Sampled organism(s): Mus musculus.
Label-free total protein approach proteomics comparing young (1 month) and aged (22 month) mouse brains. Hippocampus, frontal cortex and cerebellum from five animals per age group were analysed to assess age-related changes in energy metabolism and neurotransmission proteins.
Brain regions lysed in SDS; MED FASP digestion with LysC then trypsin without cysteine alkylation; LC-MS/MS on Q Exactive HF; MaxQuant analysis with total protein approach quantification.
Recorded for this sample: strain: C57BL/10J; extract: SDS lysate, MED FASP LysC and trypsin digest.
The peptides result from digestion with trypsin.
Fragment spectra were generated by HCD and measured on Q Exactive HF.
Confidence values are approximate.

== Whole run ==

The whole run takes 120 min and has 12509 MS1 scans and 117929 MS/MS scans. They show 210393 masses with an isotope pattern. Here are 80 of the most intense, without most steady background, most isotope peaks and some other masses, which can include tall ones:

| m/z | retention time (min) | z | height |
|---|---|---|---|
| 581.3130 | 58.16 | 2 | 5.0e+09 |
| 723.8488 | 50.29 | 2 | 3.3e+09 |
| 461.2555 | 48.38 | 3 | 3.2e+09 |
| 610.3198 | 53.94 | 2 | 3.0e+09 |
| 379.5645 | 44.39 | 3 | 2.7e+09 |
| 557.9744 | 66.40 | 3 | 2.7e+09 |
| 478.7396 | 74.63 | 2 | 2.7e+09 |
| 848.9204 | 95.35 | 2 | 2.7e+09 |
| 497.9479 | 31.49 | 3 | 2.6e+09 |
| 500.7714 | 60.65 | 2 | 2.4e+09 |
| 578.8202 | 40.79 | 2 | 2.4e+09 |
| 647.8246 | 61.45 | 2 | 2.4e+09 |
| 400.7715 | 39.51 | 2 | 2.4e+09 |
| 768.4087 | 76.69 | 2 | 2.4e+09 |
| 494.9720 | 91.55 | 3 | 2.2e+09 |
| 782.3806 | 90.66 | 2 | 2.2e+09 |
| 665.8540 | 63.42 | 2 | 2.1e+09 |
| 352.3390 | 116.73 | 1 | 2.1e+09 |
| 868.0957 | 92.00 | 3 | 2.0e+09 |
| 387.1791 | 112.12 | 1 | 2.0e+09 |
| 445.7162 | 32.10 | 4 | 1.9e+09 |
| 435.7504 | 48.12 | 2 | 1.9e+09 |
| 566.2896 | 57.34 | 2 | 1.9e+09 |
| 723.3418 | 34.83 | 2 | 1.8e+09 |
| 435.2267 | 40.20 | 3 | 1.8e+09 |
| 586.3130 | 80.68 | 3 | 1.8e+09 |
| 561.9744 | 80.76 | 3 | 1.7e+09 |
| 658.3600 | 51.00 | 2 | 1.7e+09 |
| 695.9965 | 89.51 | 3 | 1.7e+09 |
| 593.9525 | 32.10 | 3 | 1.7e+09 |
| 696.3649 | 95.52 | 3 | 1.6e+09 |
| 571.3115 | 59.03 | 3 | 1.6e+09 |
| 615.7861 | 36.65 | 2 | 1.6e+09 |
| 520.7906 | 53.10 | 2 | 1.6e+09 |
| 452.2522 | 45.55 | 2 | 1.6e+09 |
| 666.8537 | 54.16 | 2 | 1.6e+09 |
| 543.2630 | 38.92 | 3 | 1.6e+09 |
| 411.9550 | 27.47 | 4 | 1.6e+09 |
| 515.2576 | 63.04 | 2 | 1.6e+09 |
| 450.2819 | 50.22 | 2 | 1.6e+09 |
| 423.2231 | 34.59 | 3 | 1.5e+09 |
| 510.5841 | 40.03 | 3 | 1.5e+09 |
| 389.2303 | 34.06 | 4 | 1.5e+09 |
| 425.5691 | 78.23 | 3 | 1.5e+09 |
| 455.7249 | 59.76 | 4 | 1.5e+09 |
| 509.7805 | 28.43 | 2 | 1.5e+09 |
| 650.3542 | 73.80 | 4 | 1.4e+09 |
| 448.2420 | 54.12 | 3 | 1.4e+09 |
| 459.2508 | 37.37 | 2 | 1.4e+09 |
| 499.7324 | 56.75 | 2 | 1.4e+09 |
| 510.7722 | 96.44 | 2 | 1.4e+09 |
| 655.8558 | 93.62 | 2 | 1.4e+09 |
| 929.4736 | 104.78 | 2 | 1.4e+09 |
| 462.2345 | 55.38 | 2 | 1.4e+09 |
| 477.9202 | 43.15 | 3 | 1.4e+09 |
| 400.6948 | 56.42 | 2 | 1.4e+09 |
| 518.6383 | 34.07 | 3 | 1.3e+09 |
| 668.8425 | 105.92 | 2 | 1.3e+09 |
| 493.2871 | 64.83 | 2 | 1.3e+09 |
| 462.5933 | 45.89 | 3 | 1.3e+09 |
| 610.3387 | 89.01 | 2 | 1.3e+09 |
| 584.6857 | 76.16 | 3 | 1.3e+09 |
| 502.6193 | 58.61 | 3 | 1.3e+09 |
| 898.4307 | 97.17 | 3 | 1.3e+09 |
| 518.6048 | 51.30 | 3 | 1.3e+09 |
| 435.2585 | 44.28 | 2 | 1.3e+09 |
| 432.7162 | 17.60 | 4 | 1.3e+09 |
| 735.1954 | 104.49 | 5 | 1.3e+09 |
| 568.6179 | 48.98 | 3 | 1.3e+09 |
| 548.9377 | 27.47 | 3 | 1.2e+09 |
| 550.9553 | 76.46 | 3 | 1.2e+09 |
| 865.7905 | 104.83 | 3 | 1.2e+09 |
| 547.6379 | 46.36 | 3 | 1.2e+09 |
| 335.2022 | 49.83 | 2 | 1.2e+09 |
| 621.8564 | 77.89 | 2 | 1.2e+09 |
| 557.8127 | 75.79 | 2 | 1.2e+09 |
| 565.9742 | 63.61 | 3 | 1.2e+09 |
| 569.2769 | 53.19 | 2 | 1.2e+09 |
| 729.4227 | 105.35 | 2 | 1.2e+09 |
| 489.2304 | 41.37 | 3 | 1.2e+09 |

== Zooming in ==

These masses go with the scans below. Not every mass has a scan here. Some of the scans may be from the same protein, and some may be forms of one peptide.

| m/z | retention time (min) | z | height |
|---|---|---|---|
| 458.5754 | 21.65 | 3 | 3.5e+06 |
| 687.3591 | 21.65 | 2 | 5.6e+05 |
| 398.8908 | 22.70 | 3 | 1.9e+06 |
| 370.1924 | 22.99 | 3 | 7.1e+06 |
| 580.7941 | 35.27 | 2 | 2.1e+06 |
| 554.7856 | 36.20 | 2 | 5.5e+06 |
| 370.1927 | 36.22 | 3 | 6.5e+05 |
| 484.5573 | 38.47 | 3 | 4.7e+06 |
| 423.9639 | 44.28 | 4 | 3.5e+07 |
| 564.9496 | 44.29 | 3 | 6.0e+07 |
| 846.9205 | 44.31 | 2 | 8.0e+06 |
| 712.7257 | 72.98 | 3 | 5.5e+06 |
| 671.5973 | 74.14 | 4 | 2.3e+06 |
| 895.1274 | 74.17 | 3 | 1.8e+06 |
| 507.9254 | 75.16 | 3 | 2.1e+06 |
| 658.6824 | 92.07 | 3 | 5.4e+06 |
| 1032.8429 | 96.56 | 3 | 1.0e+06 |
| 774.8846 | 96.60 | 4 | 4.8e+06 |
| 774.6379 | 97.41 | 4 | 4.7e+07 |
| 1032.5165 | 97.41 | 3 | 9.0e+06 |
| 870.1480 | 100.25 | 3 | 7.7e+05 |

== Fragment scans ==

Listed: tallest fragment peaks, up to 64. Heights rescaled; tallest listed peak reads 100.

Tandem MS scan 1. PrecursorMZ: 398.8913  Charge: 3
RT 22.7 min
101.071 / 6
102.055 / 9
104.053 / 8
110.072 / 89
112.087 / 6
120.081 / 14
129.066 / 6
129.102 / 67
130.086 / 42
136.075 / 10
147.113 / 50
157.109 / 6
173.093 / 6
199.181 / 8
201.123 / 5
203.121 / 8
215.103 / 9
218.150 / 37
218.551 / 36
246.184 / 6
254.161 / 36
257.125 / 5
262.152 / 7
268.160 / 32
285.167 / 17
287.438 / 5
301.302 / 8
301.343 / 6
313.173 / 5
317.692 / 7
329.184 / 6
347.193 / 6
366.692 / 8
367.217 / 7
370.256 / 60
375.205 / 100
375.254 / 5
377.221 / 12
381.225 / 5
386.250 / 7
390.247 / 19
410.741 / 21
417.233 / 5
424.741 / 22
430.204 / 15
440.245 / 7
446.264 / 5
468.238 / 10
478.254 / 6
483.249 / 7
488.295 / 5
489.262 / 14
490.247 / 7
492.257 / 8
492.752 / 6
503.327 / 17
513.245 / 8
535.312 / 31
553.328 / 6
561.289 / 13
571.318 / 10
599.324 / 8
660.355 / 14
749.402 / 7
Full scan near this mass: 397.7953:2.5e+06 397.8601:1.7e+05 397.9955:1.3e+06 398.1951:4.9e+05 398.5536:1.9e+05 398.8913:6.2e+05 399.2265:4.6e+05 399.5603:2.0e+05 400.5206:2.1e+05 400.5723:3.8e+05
Top hit: RQIHVDVEAK, 99%
Protein: Utrophin (Utrn, E9Q6R7)
Explained peaks: 147.113 is y1 +K; 218.150 is y2 +A; 347.193 is y3 +E; 446.264 is y4 +V; 561.289 is y5 +D; 660.355 is y6 +V; 285.167 is b2 +RQ; 535.312 is b4 +IH; 268.160 is b4^2+; 317.692 is b5^2+ +V; 749.402 is b6 +D; 375.205 is b6^2+; 424.741 is b7^2+ +V; 489.262 is b8^2+ +E; 129.102 is y1-H2O; 130.086 is y1-NH3; 201.123 is y2-NH3; 329.184 is y3-H2O; 381.225 is b3-NH3; 366.692 is b6-NH3^2+; 370.256 is a3; 215.103 is int. VD; 101.071 is imm Q; 102.055 is imm E; 110.072 is imm H; 112.087 is imm R-NH3

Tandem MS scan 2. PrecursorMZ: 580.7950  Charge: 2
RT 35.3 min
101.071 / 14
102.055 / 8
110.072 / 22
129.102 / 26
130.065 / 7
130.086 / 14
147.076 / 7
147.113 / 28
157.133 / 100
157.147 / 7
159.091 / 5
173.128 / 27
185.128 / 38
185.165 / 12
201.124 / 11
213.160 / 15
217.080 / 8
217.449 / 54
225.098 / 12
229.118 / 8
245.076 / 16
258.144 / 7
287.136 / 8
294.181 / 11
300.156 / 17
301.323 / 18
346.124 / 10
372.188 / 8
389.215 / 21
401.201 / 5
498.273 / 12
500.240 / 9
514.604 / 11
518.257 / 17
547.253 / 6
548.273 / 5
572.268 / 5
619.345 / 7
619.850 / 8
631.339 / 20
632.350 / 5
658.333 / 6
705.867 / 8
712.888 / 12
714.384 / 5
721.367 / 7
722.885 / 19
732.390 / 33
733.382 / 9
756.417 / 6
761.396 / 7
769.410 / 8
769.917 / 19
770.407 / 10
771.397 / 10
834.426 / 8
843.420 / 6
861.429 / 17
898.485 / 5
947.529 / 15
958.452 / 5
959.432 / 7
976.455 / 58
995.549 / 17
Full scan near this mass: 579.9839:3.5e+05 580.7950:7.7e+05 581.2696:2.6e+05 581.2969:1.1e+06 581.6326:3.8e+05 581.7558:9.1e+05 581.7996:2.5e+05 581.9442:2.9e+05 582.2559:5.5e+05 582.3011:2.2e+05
Top hit: ALDETLENQK, 99%
Protein: Utrophin (Utrn, E9Q6R7)
Explained peaks: 147.113 is y1 +K; 389.215 is y3 +NQ; 518.257 is y4 +E; 631.339 is y5 +L; 732.390 is y6 +T; 861.429 is y7 +E; 976.455 is y8 +D; 185.128 is b2 +AL; 300.156 is b3 +D; 129.102 is y1-H2O; 130.086 is y1-NH3; 258.144 is y2-NH3; 372.188 is y3-NH3; 500.240 is y4-H2O; 714.384 is y6-H2O; 843.420 is y7-H2O; 958.452 is y8-H2O; 959.432 is y8-NH3; 157.133 is a2; 201.124 is int. LD-CO; 217.080 is int. DE-CO; 229.118 is int. LD; 245.076 is int. DE; 346.124 is int. DET; 101.071 is imm Q; 102.055 is imm E

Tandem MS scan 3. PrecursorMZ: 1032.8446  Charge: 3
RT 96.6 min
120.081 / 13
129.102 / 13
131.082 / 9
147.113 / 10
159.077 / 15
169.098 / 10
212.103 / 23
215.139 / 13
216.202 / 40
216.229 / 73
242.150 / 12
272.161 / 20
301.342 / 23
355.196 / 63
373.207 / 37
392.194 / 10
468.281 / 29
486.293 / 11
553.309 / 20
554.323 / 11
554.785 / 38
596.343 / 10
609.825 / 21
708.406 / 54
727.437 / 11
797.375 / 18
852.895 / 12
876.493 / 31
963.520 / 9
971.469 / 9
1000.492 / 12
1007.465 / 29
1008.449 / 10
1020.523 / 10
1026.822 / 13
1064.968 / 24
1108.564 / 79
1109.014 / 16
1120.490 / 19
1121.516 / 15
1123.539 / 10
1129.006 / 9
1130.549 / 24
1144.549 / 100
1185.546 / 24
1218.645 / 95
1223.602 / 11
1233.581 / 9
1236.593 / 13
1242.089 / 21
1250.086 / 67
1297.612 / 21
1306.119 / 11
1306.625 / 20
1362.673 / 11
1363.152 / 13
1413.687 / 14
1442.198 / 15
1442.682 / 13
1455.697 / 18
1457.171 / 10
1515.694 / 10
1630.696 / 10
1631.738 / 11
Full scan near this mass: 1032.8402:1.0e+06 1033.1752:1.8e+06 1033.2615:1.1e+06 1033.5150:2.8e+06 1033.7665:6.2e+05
Top hit: SALTIQLIQN[+0.9840]HFVDEYDPTIEDSYRK, 98%
Protein: GTPase HRas (Hras, Q61411) (or a close relative)
Explained peaks: 147.113 is y1 +K; 553.309 is y4 +SYR; 797.375 is y6 +ED; 1108.564 is y9 +PTI; 554.785 is y9^2+; 1223.602 is y10 +D; 1515.694 is y12 +EY; 1007.465 is y16^2+; 1064.968 is y17^2+ +N[+0.9840]; 1129.006 is y18^2+ +Q; 1185.546 is y19^2+ +I; 1242.089 is y20^2+ +L; 1306.119 is y21^2+ +Q; 1362.673 is y22^2+ +I; 159.077 is b2 +SA; 272.161 is b3 +L; 373.207 is b4 +T; 486.293 is b5 +I; 727.437 is b7 +QL; 129.102 is y1-H2O; 1120.490 is y18-NH3^2+; 1233.581 is y20-NH3^2+; 1297.612 is y21-NH3^2+; 355.196 is b4-H2O; 468.281 is b5-H2O; 596.343 is b6-H2O; 131.082 is a2; 215.139 is int. LT; 242.150 is int. IQ; 120.081 is imm F; 1306.625 is y21^2+ 13C

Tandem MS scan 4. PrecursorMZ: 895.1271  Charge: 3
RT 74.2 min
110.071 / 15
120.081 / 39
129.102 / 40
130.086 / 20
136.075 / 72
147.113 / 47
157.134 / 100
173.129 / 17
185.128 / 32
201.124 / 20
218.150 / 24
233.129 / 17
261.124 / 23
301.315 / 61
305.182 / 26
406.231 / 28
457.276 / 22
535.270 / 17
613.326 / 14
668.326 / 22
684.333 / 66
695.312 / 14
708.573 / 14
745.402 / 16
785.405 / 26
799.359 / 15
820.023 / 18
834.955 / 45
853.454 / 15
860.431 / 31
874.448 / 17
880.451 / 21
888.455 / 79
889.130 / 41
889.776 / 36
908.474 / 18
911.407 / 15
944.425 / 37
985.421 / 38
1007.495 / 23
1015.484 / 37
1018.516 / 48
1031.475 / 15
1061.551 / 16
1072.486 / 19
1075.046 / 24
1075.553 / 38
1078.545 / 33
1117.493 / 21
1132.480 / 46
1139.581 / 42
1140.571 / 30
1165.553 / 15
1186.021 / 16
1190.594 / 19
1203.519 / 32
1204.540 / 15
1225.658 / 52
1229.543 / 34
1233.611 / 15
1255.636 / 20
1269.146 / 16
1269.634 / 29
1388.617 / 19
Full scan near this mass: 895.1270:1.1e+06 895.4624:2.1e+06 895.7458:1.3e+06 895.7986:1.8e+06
Top hit: TVESRQAQDLARSYGIPYIETSAK, 90%
Protein: GTPase HRas (Hras, Q61411)
Explained peaks: 147.113 is y1 +K; 218.150 is y2 +A; 305.182 is y3 +S; 406.231 is y4 +T; 535.270 is y5 +E; 908.474 is y8 +PYI; 834.955 is y15^2+; 785.405 is y21^3+; 201.124 is b2 +TV; 1015.484 is b9; 888.455 is b16^2+; 1018.516 is b18^2+ +PY; 1075.046 is b19^2+ +I; 1139.581 is b20^2+ +E; 1233.611 is b22^2+ +TS; 1269.146 is b23^2+ +A; 129.102 is y1-H2O; 130.086 is y1-NH3; 1061.551 is y10-NH3; 684.333 is b6-NH3; 173.129 is a2; 889.130 is prec-H2O^3+; 136.075 is imm Y; 1075.553 is b19^2+ 13C
Further peaks fit a co-eluting peptide: FNRDLVDFASTSQAFGEDPSSHEK/3 at m/z 895.41, with 745.402 is b6; 799.359 is y7; 860.431 is b7; 985.421 is y9; 1007.495 is b8

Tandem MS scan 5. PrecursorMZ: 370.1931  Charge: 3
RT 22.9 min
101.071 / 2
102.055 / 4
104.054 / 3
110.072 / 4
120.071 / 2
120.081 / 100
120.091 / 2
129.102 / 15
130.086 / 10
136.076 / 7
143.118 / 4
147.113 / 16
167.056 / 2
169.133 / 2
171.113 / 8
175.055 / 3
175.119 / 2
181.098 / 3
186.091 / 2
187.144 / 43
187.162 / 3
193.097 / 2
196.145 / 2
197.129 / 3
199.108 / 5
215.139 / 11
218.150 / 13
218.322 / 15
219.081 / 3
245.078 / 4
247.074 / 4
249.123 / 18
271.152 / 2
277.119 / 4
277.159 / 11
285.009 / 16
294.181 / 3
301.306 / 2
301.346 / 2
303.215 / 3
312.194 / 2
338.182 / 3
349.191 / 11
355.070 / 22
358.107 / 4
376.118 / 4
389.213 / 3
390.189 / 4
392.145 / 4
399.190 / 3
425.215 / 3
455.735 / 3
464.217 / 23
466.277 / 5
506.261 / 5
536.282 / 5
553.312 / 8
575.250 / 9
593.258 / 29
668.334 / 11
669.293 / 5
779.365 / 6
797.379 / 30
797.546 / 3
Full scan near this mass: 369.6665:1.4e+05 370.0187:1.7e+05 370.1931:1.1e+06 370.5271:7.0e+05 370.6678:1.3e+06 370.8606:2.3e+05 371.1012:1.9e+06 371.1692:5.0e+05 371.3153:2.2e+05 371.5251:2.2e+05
Relative to scan 3, this peptide measures about 1987.95 Da lighter. Recurring here: scan 3's y1, y4 and y6.
Top hit: PTIEDSYRK, 99%
Protein: GTPase HRas (Hras, Q61411) (or a close relative)
Explained peaks: 147.113 is y1 +K; 303.215 is y2 +R; 466.277 is y3 +Y; 553.312 is y4 +S; 277.159 is y4^2+; 668.334 is y5 +D; 797.379 is y6 +E; 399.190 is y6^2+; 455.735 is y7^2+ +I; 506.261 is y8^2+ +T; 199.108 is b2 +PT; 312.194 is b3 +I; 129.102 is y1-H2O; 130.086 is y1-NH3; 536.282 is y4-NH3; 779.365 is y6-H2O; 390.189 is y6-H2O^2+; 181.098 is b2-H2O; 294.181 is b3-H2O; 171.113 is a2; 102.055 is imm E; 136.076 is imm Y

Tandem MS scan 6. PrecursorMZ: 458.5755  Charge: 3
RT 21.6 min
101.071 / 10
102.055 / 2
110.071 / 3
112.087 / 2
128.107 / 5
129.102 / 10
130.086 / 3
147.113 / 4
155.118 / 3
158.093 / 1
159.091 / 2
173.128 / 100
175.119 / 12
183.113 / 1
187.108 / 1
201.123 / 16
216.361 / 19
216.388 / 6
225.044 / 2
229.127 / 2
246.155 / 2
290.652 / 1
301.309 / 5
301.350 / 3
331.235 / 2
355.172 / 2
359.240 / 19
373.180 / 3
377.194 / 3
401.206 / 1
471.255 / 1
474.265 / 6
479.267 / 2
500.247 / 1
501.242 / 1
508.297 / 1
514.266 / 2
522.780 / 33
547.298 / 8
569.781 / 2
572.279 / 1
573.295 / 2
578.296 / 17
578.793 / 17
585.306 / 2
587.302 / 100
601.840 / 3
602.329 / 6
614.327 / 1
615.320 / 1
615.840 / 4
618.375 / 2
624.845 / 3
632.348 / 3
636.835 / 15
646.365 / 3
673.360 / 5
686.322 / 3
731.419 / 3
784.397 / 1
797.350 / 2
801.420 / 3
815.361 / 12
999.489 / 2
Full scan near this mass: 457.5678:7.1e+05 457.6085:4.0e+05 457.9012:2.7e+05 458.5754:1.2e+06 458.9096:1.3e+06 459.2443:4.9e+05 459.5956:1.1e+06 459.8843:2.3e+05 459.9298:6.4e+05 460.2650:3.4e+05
Top hit: TVESRQAQDLAR, 99%
Protein: GTPase HRas (Hras, Q61411)
Explained peaks: 175.119 is y1 +R; 246.155 is y2 +A; 359.240 is y3 +L; 474.265 is y4 +D; 602.329 is y5 +Q; 673.360 is y6 +A; 801.420 is y7 +Q; 479.267 is y8^2+ +R; 522.780 is y9^2+ +S; 587.302 is y10^2+ +E; 636.835 is y11^2+ +V; 201.123 is b2 +TV; 573.295 is b5 +ESR; 158.093 is y1-NH3; 229.127 is y2-NH3; 784.397 is y7-NH3; 514.266 is y9-NH3^2+; 578.296 is y10-H2O^2+; 578.793 is y10-NH3^2+; 183.113 is b2-H2O; 173.128 is a2; 355.172 is int. ESR-H2O; 373.180 is int. ESR; 501.242 is int. ESRQ; 101.071 is imm Q; 102.055 is imm E; 112.087 is imm R-NH3

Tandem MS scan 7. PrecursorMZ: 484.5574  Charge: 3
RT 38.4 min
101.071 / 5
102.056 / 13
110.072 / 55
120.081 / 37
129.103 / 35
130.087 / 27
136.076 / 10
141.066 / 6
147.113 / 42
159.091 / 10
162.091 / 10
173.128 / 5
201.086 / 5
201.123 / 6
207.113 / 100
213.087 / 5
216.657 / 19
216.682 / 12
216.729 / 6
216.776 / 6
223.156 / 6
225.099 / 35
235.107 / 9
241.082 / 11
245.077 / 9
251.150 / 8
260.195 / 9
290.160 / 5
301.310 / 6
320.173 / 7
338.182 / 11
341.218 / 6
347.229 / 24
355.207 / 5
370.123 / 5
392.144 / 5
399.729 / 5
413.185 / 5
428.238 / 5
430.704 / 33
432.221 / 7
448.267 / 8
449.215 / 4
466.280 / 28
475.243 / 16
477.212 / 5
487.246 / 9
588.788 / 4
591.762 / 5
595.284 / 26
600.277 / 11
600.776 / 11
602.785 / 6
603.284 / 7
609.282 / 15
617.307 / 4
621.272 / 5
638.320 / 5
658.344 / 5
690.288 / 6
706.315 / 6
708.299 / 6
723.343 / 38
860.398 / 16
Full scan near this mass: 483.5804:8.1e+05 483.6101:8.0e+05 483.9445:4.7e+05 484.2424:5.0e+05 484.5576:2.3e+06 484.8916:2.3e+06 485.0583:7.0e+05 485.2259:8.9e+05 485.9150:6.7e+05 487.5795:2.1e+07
Top hit: SFEDIHQYREQ, 99%
Protein: GTPase HRas (Hras, Q61411)
Explained peaks: 432.221 is y3 +REQ; 595.284 is y4 +Y; 723.343 is y5 +Q; 860.398 is y6 +H; 430.704 is y6^2+; 487.246 is y7^2+ +I; 609.282 is y9^2+ +ED; 235.107 is b2 +SF; 706.315 is y5-NH3; 600.277 is y9-H2O^2+; 600.776 is y9-NH3^2+; 207.113 is a2; 223.156 is int. IH-CO; 245.077 is int. ED; 251.150 is int. IH; 320.173 is int. YR; 392.144 is int. FED; 449.215 is int. YRE; 101.071 is imm Q; 102.056 is imm E; 110.072 is imm H; 120.081 is imm F; 136.076 is imm Y

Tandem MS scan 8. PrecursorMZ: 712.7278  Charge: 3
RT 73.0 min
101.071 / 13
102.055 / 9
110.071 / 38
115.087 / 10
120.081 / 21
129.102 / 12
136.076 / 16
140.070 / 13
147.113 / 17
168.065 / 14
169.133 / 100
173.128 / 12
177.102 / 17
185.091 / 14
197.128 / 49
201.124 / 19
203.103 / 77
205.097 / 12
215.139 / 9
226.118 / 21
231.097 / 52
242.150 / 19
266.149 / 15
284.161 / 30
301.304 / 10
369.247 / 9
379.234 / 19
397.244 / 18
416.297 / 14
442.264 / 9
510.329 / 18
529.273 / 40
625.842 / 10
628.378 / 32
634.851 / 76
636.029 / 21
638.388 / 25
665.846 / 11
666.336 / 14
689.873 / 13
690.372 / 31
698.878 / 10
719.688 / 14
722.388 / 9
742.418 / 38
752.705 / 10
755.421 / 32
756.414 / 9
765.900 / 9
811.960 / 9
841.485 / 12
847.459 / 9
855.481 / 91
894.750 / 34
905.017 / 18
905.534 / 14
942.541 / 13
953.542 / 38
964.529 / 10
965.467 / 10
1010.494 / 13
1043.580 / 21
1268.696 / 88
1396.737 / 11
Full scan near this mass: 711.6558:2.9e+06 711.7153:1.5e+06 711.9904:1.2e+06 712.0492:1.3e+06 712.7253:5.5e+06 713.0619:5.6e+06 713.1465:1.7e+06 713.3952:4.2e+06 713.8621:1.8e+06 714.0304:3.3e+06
Top hit: TEPVSILQPQTTVNPDRIK, 99%
Protein: RNA-binding protein Nova-1 (Nova1, Q9JKN6)
Explained peaks: 147.113 is y1 +K; 416.297 is y3 +RI; 628.378 is y5 +PD; 742.418 is y6 +N; 841.485 is y7 +V; 942.541 is y8 +T; 1043.580 is y9 +T; 1268.696 is y11 +PQ; 634.851 is y11^2+; 1396.737 is y12 +Q; 698.878 is y12^2+; 755.421 is y13^2+ +L; 811.960 is y14^2+ +I; 855.481 is y15^2+ +S; 905.017 is y16^2+ +V; 953.542 is y17^2+ +P; 636.029 is y17^3+; 231.097 is b2 +TE; 129.102 is y1-H2O; 625.842 is y11-H2O^2+; 689.873 is y12-H2O^2+; 690.372 is y12-NH3^2+; 203.103 is a2; 169.133 is int. PV-CO; 173.128 is int. SI-CO; 197.128 is int. PV; 201.124 is int. SI; 226.118 is int. QP; 242.150 is int. LQ; 266.149 is int. PVS-H2O; 284.161 is int. PVS; 397.244 is int. PVSI; 442.264 is int. SILQ; 510.329 is int. PVSIL; 638.388 is int. PVSILQ; 101.071 is imm Q; 102.055 is imm E

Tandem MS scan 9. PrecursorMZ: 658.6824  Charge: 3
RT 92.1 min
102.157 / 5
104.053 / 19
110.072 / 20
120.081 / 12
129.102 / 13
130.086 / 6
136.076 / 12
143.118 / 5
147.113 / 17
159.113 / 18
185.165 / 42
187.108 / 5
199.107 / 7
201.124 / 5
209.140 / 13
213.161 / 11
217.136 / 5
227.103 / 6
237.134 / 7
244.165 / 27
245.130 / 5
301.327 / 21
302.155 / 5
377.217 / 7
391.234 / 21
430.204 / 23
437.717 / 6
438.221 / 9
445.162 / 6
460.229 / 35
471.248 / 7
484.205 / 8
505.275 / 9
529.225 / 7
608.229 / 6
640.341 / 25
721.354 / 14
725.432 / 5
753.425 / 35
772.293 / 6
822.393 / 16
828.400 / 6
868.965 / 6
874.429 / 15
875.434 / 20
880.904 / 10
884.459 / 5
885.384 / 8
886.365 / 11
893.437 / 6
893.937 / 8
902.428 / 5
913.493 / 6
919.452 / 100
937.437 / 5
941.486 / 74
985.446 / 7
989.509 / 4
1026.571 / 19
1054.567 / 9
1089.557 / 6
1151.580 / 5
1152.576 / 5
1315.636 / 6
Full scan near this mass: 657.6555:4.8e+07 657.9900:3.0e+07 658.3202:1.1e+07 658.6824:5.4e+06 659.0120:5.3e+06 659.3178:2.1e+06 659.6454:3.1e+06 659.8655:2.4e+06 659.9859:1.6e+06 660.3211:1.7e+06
Top hit: not identified

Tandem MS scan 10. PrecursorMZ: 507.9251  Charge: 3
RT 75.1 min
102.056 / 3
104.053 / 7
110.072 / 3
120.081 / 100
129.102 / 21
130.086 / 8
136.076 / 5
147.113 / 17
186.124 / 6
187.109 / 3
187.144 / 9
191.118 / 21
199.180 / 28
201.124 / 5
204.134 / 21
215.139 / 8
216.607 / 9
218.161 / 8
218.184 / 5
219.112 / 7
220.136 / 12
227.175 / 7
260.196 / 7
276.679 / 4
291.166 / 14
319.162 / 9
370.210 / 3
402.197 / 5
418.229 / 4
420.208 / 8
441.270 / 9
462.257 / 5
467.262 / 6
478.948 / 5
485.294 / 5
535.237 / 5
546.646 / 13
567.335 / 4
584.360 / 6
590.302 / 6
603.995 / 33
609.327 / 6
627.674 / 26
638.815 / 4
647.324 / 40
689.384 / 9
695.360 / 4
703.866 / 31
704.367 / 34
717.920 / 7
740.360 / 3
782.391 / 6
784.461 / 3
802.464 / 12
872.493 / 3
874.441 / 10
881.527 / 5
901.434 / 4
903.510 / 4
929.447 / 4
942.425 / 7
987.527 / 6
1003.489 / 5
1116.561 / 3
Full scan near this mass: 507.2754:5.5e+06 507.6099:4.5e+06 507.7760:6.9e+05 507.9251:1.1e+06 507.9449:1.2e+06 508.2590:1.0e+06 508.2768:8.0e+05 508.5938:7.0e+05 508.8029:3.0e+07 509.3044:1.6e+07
Top hit: SGKPPISDMFSDLK, 99%
Protein: Utrophin (Utrn, E9Q6R7)
Explained peaks: 147.113 is y1 +K; 260.196 is y2 +L; 462.257 is y4 +SD; 609.327 is y5 +F; 740.360 is y6 +M; 942.425 is y8 +SD; 370.210 is b4; 467.262 is b5 +P; 782.391 is b8 +ISD; 129.102 is y1-H2O; 130.086 is y1-NH3; 104.053 is imm M; 120.081 is imm F
Further peaks fit a co-eluting peptide: LTLSALVDGK/2 at m/z 508.80, with 204.134 is y2; 215.139 is b2; 319.162 is y3; 418.229 is y4; 689.384 is y7; 802.464 is y8; 903.510 is y9

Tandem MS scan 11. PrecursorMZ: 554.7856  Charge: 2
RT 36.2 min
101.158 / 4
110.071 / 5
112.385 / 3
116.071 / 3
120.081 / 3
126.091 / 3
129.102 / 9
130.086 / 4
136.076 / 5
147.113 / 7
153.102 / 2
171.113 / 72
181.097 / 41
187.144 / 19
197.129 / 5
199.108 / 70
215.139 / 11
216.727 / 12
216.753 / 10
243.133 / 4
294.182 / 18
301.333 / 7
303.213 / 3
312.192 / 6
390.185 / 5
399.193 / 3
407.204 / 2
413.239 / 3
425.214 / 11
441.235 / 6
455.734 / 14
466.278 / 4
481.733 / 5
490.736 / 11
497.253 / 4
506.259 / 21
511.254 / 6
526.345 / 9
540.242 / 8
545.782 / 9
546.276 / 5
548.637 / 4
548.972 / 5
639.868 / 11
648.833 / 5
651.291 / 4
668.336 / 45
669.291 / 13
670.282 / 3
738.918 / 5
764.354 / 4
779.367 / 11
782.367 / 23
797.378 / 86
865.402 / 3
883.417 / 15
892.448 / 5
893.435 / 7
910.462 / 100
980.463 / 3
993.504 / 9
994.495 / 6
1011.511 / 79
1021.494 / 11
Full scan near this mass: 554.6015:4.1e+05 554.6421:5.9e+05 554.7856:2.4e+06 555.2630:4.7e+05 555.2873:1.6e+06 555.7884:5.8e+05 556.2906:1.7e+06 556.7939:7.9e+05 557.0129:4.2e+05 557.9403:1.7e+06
Same neutral mass as scan 5, in a different charge state, but 13 min later. Shared peaks include that scan's y1, y2, y3, y5, y6, y6^2+, y7^2+ and y8^2+.
Top hit: PTIEDSYRK, 99%
Protein: GTPase HRas (Hras, Q61411) (or a close relative)
Explained peaks: 147.113 is y1 +K; 303.213 is y2 +R; 466.278 is y3 +Y; 668.336 is y5 +DS; 797.378 is y6 +E; 399.193 is y6^2+; 910.462 is y7 +I; 455.734 is y7^2+; 1011.511 is y8 +T; 506.259 is y8^2+; 199.108 is b2 +PT; 312.192 is b3 +I; 441.235 is b4 +E; 481.733 is b8^2+; 129.102 is y1-H2O; 130.086 is y1-NH3; 779.367 is y6-H2O; 390.185 is y6-H2O^2+; 892.448 is y7-H2O; 893.435 is y7-NH3; 993.504 is y8-H2O; 497.253 is y8-H2O^2+; 181.097 is b2-H2O; 294.182 is b3-H2O; 171.113 is a2; 413.239 is a4; 545.782 is prec-H2O^2+; 546.276 is prec-NH3^2+; 187.144 is int. TI-CO; 197.129 is int. TI-H2O; 215.139 is int. TI; 243.133 is int. IE; 407.204 is int. SYR; 136.076 is imm Y

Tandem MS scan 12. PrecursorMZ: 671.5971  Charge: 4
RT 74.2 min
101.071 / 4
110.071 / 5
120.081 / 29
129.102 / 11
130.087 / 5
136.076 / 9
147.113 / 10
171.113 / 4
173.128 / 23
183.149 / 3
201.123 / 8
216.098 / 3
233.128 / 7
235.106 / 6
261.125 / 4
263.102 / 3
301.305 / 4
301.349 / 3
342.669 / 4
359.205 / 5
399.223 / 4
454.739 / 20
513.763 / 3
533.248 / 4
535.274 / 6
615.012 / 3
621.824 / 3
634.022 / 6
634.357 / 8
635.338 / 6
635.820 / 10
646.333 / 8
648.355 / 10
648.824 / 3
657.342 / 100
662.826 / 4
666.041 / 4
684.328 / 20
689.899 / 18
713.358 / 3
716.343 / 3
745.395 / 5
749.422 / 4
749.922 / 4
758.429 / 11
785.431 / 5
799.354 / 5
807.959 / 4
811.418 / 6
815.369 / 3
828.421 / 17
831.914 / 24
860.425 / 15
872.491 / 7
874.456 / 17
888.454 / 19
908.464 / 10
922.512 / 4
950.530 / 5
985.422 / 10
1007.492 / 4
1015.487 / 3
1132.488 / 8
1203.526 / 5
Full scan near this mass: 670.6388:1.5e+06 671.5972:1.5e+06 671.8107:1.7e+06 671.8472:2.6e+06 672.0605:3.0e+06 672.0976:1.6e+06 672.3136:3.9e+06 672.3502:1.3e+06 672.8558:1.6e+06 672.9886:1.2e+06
The same neutral mass as scan 4, at another charge and at about the same time. The peaks in common include scan 4's b2, b9, b16^2+, y1, y5 and y8.
Top hit: TVESRQAQDLARSYGIPYIETSAK, 90%
Protein: GTPase HRas (Hras, Q61411)
Explained peaks: 147.113 is y1 +K; 535.274 is y5; 648.355 is y6 +I; 811.418 is y7 +Y; 908.464 is y8 +P; 454.739 is y8^2+; 828.421 is y22^3+; 201.123 is b2 +TV; 1015.487 is b9; 831.914 is b15^2+; 888.454 is b16^2+ +I; 129.102 is y1-H2O; 130.087 is y1-NH3; 684.328 is b6-NH3; 342.669 is b6-NH3^2+; 713.358 is b13-NH3^2+; 173.128 is a2; 101.071 is imm Q; 136.076 is imm Y
Further peaks fit a co-eluting peptide: FNRDLVDFASTSQAFGEDPSSHEK/4 at m/z 671.81, with 533.248 is b4; 646.333 is b5; 745.395 is b6; 799.354 is y7; 860.425 is b7; 985.422 is y9; 1007.492 is b8; 1132.488 is y10; 1203.526 is y11

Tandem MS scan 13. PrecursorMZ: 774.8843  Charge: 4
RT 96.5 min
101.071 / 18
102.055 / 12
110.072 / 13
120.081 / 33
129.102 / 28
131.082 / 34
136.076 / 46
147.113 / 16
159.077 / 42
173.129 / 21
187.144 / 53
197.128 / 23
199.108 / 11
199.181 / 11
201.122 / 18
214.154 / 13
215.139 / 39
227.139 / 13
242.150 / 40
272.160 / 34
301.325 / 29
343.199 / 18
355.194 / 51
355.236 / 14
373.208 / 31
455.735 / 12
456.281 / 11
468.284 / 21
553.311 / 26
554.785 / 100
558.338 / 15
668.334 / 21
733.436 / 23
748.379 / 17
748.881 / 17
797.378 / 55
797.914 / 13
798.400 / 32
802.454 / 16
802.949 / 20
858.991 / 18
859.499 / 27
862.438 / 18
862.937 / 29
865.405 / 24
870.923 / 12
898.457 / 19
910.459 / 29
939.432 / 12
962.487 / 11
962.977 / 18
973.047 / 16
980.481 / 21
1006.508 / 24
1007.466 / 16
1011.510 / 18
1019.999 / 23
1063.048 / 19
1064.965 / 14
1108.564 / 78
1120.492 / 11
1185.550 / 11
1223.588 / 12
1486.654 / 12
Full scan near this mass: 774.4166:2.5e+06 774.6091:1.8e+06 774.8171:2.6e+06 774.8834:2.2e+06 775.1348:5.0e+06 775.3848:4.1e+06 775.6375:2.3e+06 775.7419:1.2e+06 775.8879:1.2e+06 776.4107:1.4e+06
The same neutral mass as scan 3, at another charge and at about the same time. Shared peaks include that scan's y4, y6, y9, y9^2+, y10, y16^2+, y17^2+ and y19^2+.
Top hit: SALTIQLIQN[+0.9840]HFVDEYDPTIEDSYRK, 85%
Protein: GTPase HRas (Hras, Q61411) (or a close relative)
Explained peaks: 147.113 is y1 +K; 553.311 is y4 +SYR; 668.334 is y5 +D; 797.378 is y6 +E; 910.459 is y7 +I; 455.735 is y7^2+; 1011.510 is y8 +T; 1108.564 is y9 +P; 554.785 is y9^2+; 1223.588 is y10 +D; 865.405 is y14^2+; 1007.466 is y16^2+ +HF; 1064.965 is y17^2+ +N[+0.9840]; 1185.550 is y19^2+ +IQ; 159.077 is b2 +SA; 272.160 is b3 +L; 373.208 is b4 +T; 129.102 is y1-H2O; 1120.492 is y18-NH3^2+; 355.194 is b4-H2O; 468.284 is b5-H2O; 131.082 is a2; 187.144 is int. LT-CO; 197.128 is int. LT-H2O; 199.108 is int. PT; 214.154 is int. IQ-CO; 215.139 is int. LT; 242.150 is int. IQ; 343.199 is int. TIQ; 355.236 is int. IQL; 456.281 is int. LTIQ; 101.071 is imm Q; 102.055 is imm E; 110.072 is imm H; 120.081 is imm F; 136.076 is imm Y

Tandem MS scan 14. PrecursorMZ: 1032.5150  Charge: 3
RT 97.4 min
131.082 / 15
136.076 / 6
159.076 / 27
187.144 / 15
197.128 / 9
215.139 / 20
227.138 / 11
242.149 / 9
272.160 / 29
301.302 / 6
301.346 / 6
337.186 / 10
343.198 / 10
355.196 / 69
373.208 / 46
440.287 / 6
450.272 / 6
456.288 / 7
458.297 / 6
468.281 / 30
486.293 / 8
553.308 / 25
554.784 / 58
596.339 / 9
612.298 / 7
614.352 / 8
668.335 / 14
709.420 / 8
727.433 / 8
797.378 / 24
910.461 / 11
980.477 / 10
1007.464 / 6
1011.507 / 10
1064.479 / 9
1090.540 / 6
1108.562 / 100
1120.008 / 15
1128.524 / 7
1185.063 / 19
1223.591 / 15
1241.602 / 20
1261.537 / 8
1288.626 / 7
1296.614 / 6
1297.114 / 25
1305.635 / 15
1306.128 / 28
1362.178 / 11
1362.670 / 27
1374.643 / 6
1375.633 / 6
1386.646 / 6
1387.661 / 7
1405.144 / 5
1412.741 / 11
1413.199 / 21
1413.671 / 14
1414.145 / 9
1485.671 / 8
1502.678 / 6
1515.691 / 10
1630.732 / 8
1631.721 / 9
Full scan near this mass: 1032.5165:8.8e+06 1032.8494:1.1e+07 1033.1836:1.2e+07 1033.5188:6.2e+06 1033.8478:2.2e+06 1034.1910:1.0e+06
Relative to scan 13, the neutral mass is about 0.98 Da lighter. Shared peaks include that scan's y5, y6, y7, y8, y9, y9^2+, y10 and y16^2+. Moved by the same mass, divided by the ion's charge: scan 13's y17^2+ to 1064.479, y19^2+ to 1185.063.
Top hit: SALTIQLIQNHFVDEYDPTIEDSYRK, 99%
Protein: GTPase HRas (Hras, Q61411) (or a close relative)
Explained peaks: 553.308 is y4; 668.335 is y5 +D; 797.378 is y6 +E; 910.461 is y7 +I; 1011.507 is y8 +T; 1108.562 is y9 +P; 554.784 is y9^2+; 1223.591 is y10 +D; 612.298 is y10^2+; 1386.646 is y11 +Y; 1515.691 is y12 +E; 1630.732 is y13 +D; 1007.464 is y16^2+ +HFV; 1064.479 is y17^2+ +N; 1128.524 is y18^2+ +Q; 1185.063 is y19^2+ +I; 1241.602 is y20^2+ +L; 1305.635 is y21^2+ +Q; 1362.178 is y22^2+ +I; 159.076 is b2 +SA; 272.160 is b3 +L; 373.208 is b4 +T; 486.293 is b5 +I; 614.352 is b6 +Q; 727.433 is b7 +L; 1090.540 is y9-H2O; 1120.008 is y18-NH3^2+; 1296.614 is y21-H2O^2+; 1297.114 is y21-NH3^2+; 355.196 is b4-H2O; 468.281 is b5-H2O; 596.339 is b6-H2O; 709.420 is b7-H2O; 131.082 is a2; 458.297 is a5; 187.144 is int. LT-CO; 197.128 is int. LT-H2O; 215.139 is int. LT; 242.149 is int. IQ; 343.198 is int. TIQ; 136.076 is imm Y; 1306.128 is y21^2+ 13C; 1362.670 is y22^2+ 13C

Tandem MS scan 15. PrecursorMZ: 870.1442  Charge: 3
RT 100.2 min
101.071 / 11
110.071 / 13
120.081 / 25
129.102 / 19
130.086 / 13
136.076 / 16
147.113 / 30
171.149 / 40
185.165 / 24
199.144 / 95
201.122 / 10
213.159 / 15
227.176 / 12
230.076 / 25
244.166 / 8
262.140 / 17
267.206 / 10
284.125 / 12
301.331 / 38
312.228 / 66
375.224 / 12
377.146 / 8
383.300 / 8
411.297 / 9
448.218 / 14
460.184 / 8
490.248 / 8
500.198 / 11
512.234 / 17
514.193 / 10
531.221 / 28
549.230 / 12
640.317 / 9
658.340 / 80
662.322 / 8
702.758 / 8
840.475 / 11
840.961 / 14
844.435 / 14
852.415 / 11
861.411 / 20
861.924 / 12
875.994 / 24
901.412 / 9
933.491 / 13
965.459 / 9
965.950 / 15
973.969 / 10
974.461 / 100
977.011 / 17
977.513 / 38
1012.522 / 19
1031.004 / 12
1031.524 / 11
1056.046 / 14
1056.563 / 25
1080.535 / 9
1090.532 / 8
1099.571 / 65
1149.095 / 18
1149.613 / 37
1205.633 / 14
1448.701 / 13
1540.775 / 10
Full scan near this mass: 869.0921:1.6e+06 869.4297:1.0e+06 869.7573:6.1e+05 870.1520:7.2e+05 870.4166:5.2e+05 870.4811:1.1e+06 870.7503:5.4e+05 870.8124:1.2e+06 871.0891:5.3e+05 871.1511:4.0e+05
Top hit: VVLVSSASDAPLRGGLEISVPADLDK, 99%
Protein: Utrophin (Utrn, E9Q6R7)
Explained peaks: 147.113 is y1 +K; 262.140 is y2 +D; 375.224 is y3 +L; 490.248 is y4 +D; 658.340 is y6 +PA; 844.435 is y8 +SV; 840.475 is y16^2+; 875.994 is y17^2+ +A; 933.491 is y18^2+ +D; 977.011 is y19^2+ +S; 1012.522 is y20^2+ +A; 1056.046 is y21^2+ +S; 1099.571 is y22^2+ +S; 1149.095 is y23^2+ +V; 1205.633 is y24^2+ +L; 199.144 is b2 +VV; 312.228 is b3 +L; 411.297 is b4 +V; 129.102 is y1-H2O; 130.086 is y1-NH3; 171.149 is a2; 383.300 is a4; 185.165 is int. VL-CO; 201.122 is int. IS; 213.159 is int. VL; 284.125 is int. DAP; 512.234 is int. PADLD; 977.513 is y19^2+ 13C

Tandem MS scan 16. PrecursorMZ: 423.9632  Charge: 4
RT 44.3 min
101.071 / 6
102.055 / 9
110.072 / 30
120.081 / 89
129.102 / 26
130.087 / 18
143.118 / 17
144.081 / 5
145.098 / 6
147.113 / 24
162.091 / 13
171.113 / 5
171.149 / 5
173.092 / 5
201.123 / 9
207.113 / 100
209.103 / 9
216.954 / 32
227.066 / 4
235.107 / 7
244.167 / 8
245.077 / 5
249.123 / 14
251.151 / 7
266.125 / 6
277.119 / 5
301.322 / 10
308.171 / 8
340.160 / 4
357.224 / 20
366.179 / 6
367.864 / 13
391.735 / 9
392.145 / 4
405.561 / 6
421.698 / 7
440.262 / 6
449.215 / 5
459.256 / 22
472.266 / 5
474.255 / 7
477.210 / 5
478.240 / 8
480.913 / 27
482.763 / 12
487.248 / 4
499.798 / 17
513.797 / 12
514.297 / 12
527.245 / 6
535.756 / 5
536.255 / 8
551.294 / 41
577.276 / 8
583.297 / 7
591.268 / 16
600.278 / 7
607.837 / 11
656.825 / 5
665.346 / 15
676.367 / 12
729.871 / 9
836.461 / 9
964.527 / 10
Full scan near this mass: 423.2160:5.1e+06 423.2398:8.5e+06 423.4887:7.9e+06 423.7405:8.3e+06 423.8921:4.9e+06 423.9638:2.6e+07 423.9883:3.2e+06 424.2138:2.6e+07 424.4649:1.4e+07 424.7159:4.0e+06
Against scan 7, this peptide measures about 241.17 Da heavier. Recurring here: scan 7's b2. Shifted by that mass, divided by the ion's charge: that scan's y4 to 836.461 (y6 here), y5 to 964.527 (y7 here), y6^2+ to 551.294 (y8^2+ here), y7^2+ to 607.837 (y9^2+ here), y9^2+ to 729.871 (y11^2+ here).
Top hit: SFEDIHQYREQIK, 99%
Protein: GTPase HRas (Hras, Q61411)
Explained peaks: 147.113 is y1 +K; 836.461 is y6; 964.527 is y7 +Q; 482.763 is y7^2+; 551.294 is y8^2+ +H; 367.864 is y8^3+; 607.837 is y9^2+ +I; 405.561 is y9^3+; 665.346 is y10^2+ +D; 729.871 is y11^2+ +E; 235.107 is b2 +SF; 129.102 is y1-H2O; 130.087 is y1-NH3; 474.255 is y7-NH3^2+; 207.113 is a2; 227.066 is int. ED-H2O; 245.077 is int. ED; 249.123 is int. FE-CO; 251.151 is int. IH; 266.125 is int. HQ; 277.119 is int. FE; 366.179 is int. DIH; 392.145 is int. FED; 449.215 is int. YRE; 577.276 is int. QYRE; 101.071 is imm Q; 102.055 is imm E; 110.072 is imm H; 120.081 is imm F

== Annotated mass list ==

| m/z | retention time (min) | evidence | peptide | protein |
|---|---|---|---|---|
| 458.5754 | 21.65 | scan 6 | TVESRQAQDLAR | Hras |
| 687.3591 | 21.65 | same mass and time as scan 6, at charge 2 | TVESRQAQDLAR | Hras |
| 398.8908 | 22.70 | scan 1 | RQIHVDVEAK | Utrn |
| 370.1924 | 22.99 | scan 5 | PTIEDSYRK | Hras (or a close relative) |
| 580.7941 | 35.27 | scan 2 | ALDETLENQK | Utrn |
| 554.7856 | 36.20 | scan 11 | PTIEDSYRK | Hras (or a close relative) |
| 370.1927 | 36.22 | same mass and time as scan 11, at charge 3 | PTIEDSYRK | Hras (or a close relative) |
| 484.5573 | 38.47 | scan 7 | SFEDIHQYREQ | Hras |
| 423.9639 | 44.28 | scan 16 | SFEDIHQYREQIK | Hras |
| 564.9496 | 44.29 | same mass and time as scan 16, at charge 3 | SFEDIHQYREQIK | Hras |
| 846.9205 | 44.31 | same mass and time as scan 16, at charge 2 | SFEDIHQYREQIK | Hras |
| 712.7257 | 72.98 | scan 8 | TEPVSILQPQTTVNPDRIK | Nova1 |
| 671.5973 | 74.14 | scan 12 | TVESRQAQDLARSYGIPYIETSAK | Hras |
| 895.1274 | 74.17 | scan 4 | TVESRQAQDLARSYGIPYIETSAK | Hras |
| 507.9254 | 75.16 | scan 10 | SGKPPISDMFSDLK | Utrn |
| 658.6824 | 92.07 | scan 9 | no label | - |
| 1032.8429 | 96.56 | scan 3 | SALTIQLIQN[+0.9840]HFVDEYDPTIEDSYRK | Hras (or a close relative) |
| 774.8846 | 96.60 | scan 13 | SALTIQLIQN[+0.9840]HFVDEYDPTIEDSYRK | Hras (or a close relative) |
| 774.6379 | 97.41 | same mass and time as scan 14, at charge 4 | SALTIQLIQNHFVDEYDPTIEDSYRK | Hras (or a close relative) |
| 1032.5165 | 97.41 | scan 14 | SALTIQLIQNHFVDEYDPTIEDSYRK | Hras (or a close relative) |
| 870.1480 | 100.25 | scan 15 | VVLVSSASDAPLRGGLEISVPADLDK | Utrn |

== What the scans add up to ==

- Scans 1, 2, 10 and 15: 4 peptides of Utrophin (Utrn, E9Q6R7). These scans cover residues 48-61, 680-689, 952-961 and 2206-2231 of its 3430 residues.
- Scans 3, 4, 5, 6, 7, 11, 12, 13, 14 and 16: 6 peptides of GTPase HRas (Hras, Q61411). These scans cover residues 17-42, 89-101 and 124-147 of its 189 residues. 2 of the peptides could also come from a close relative.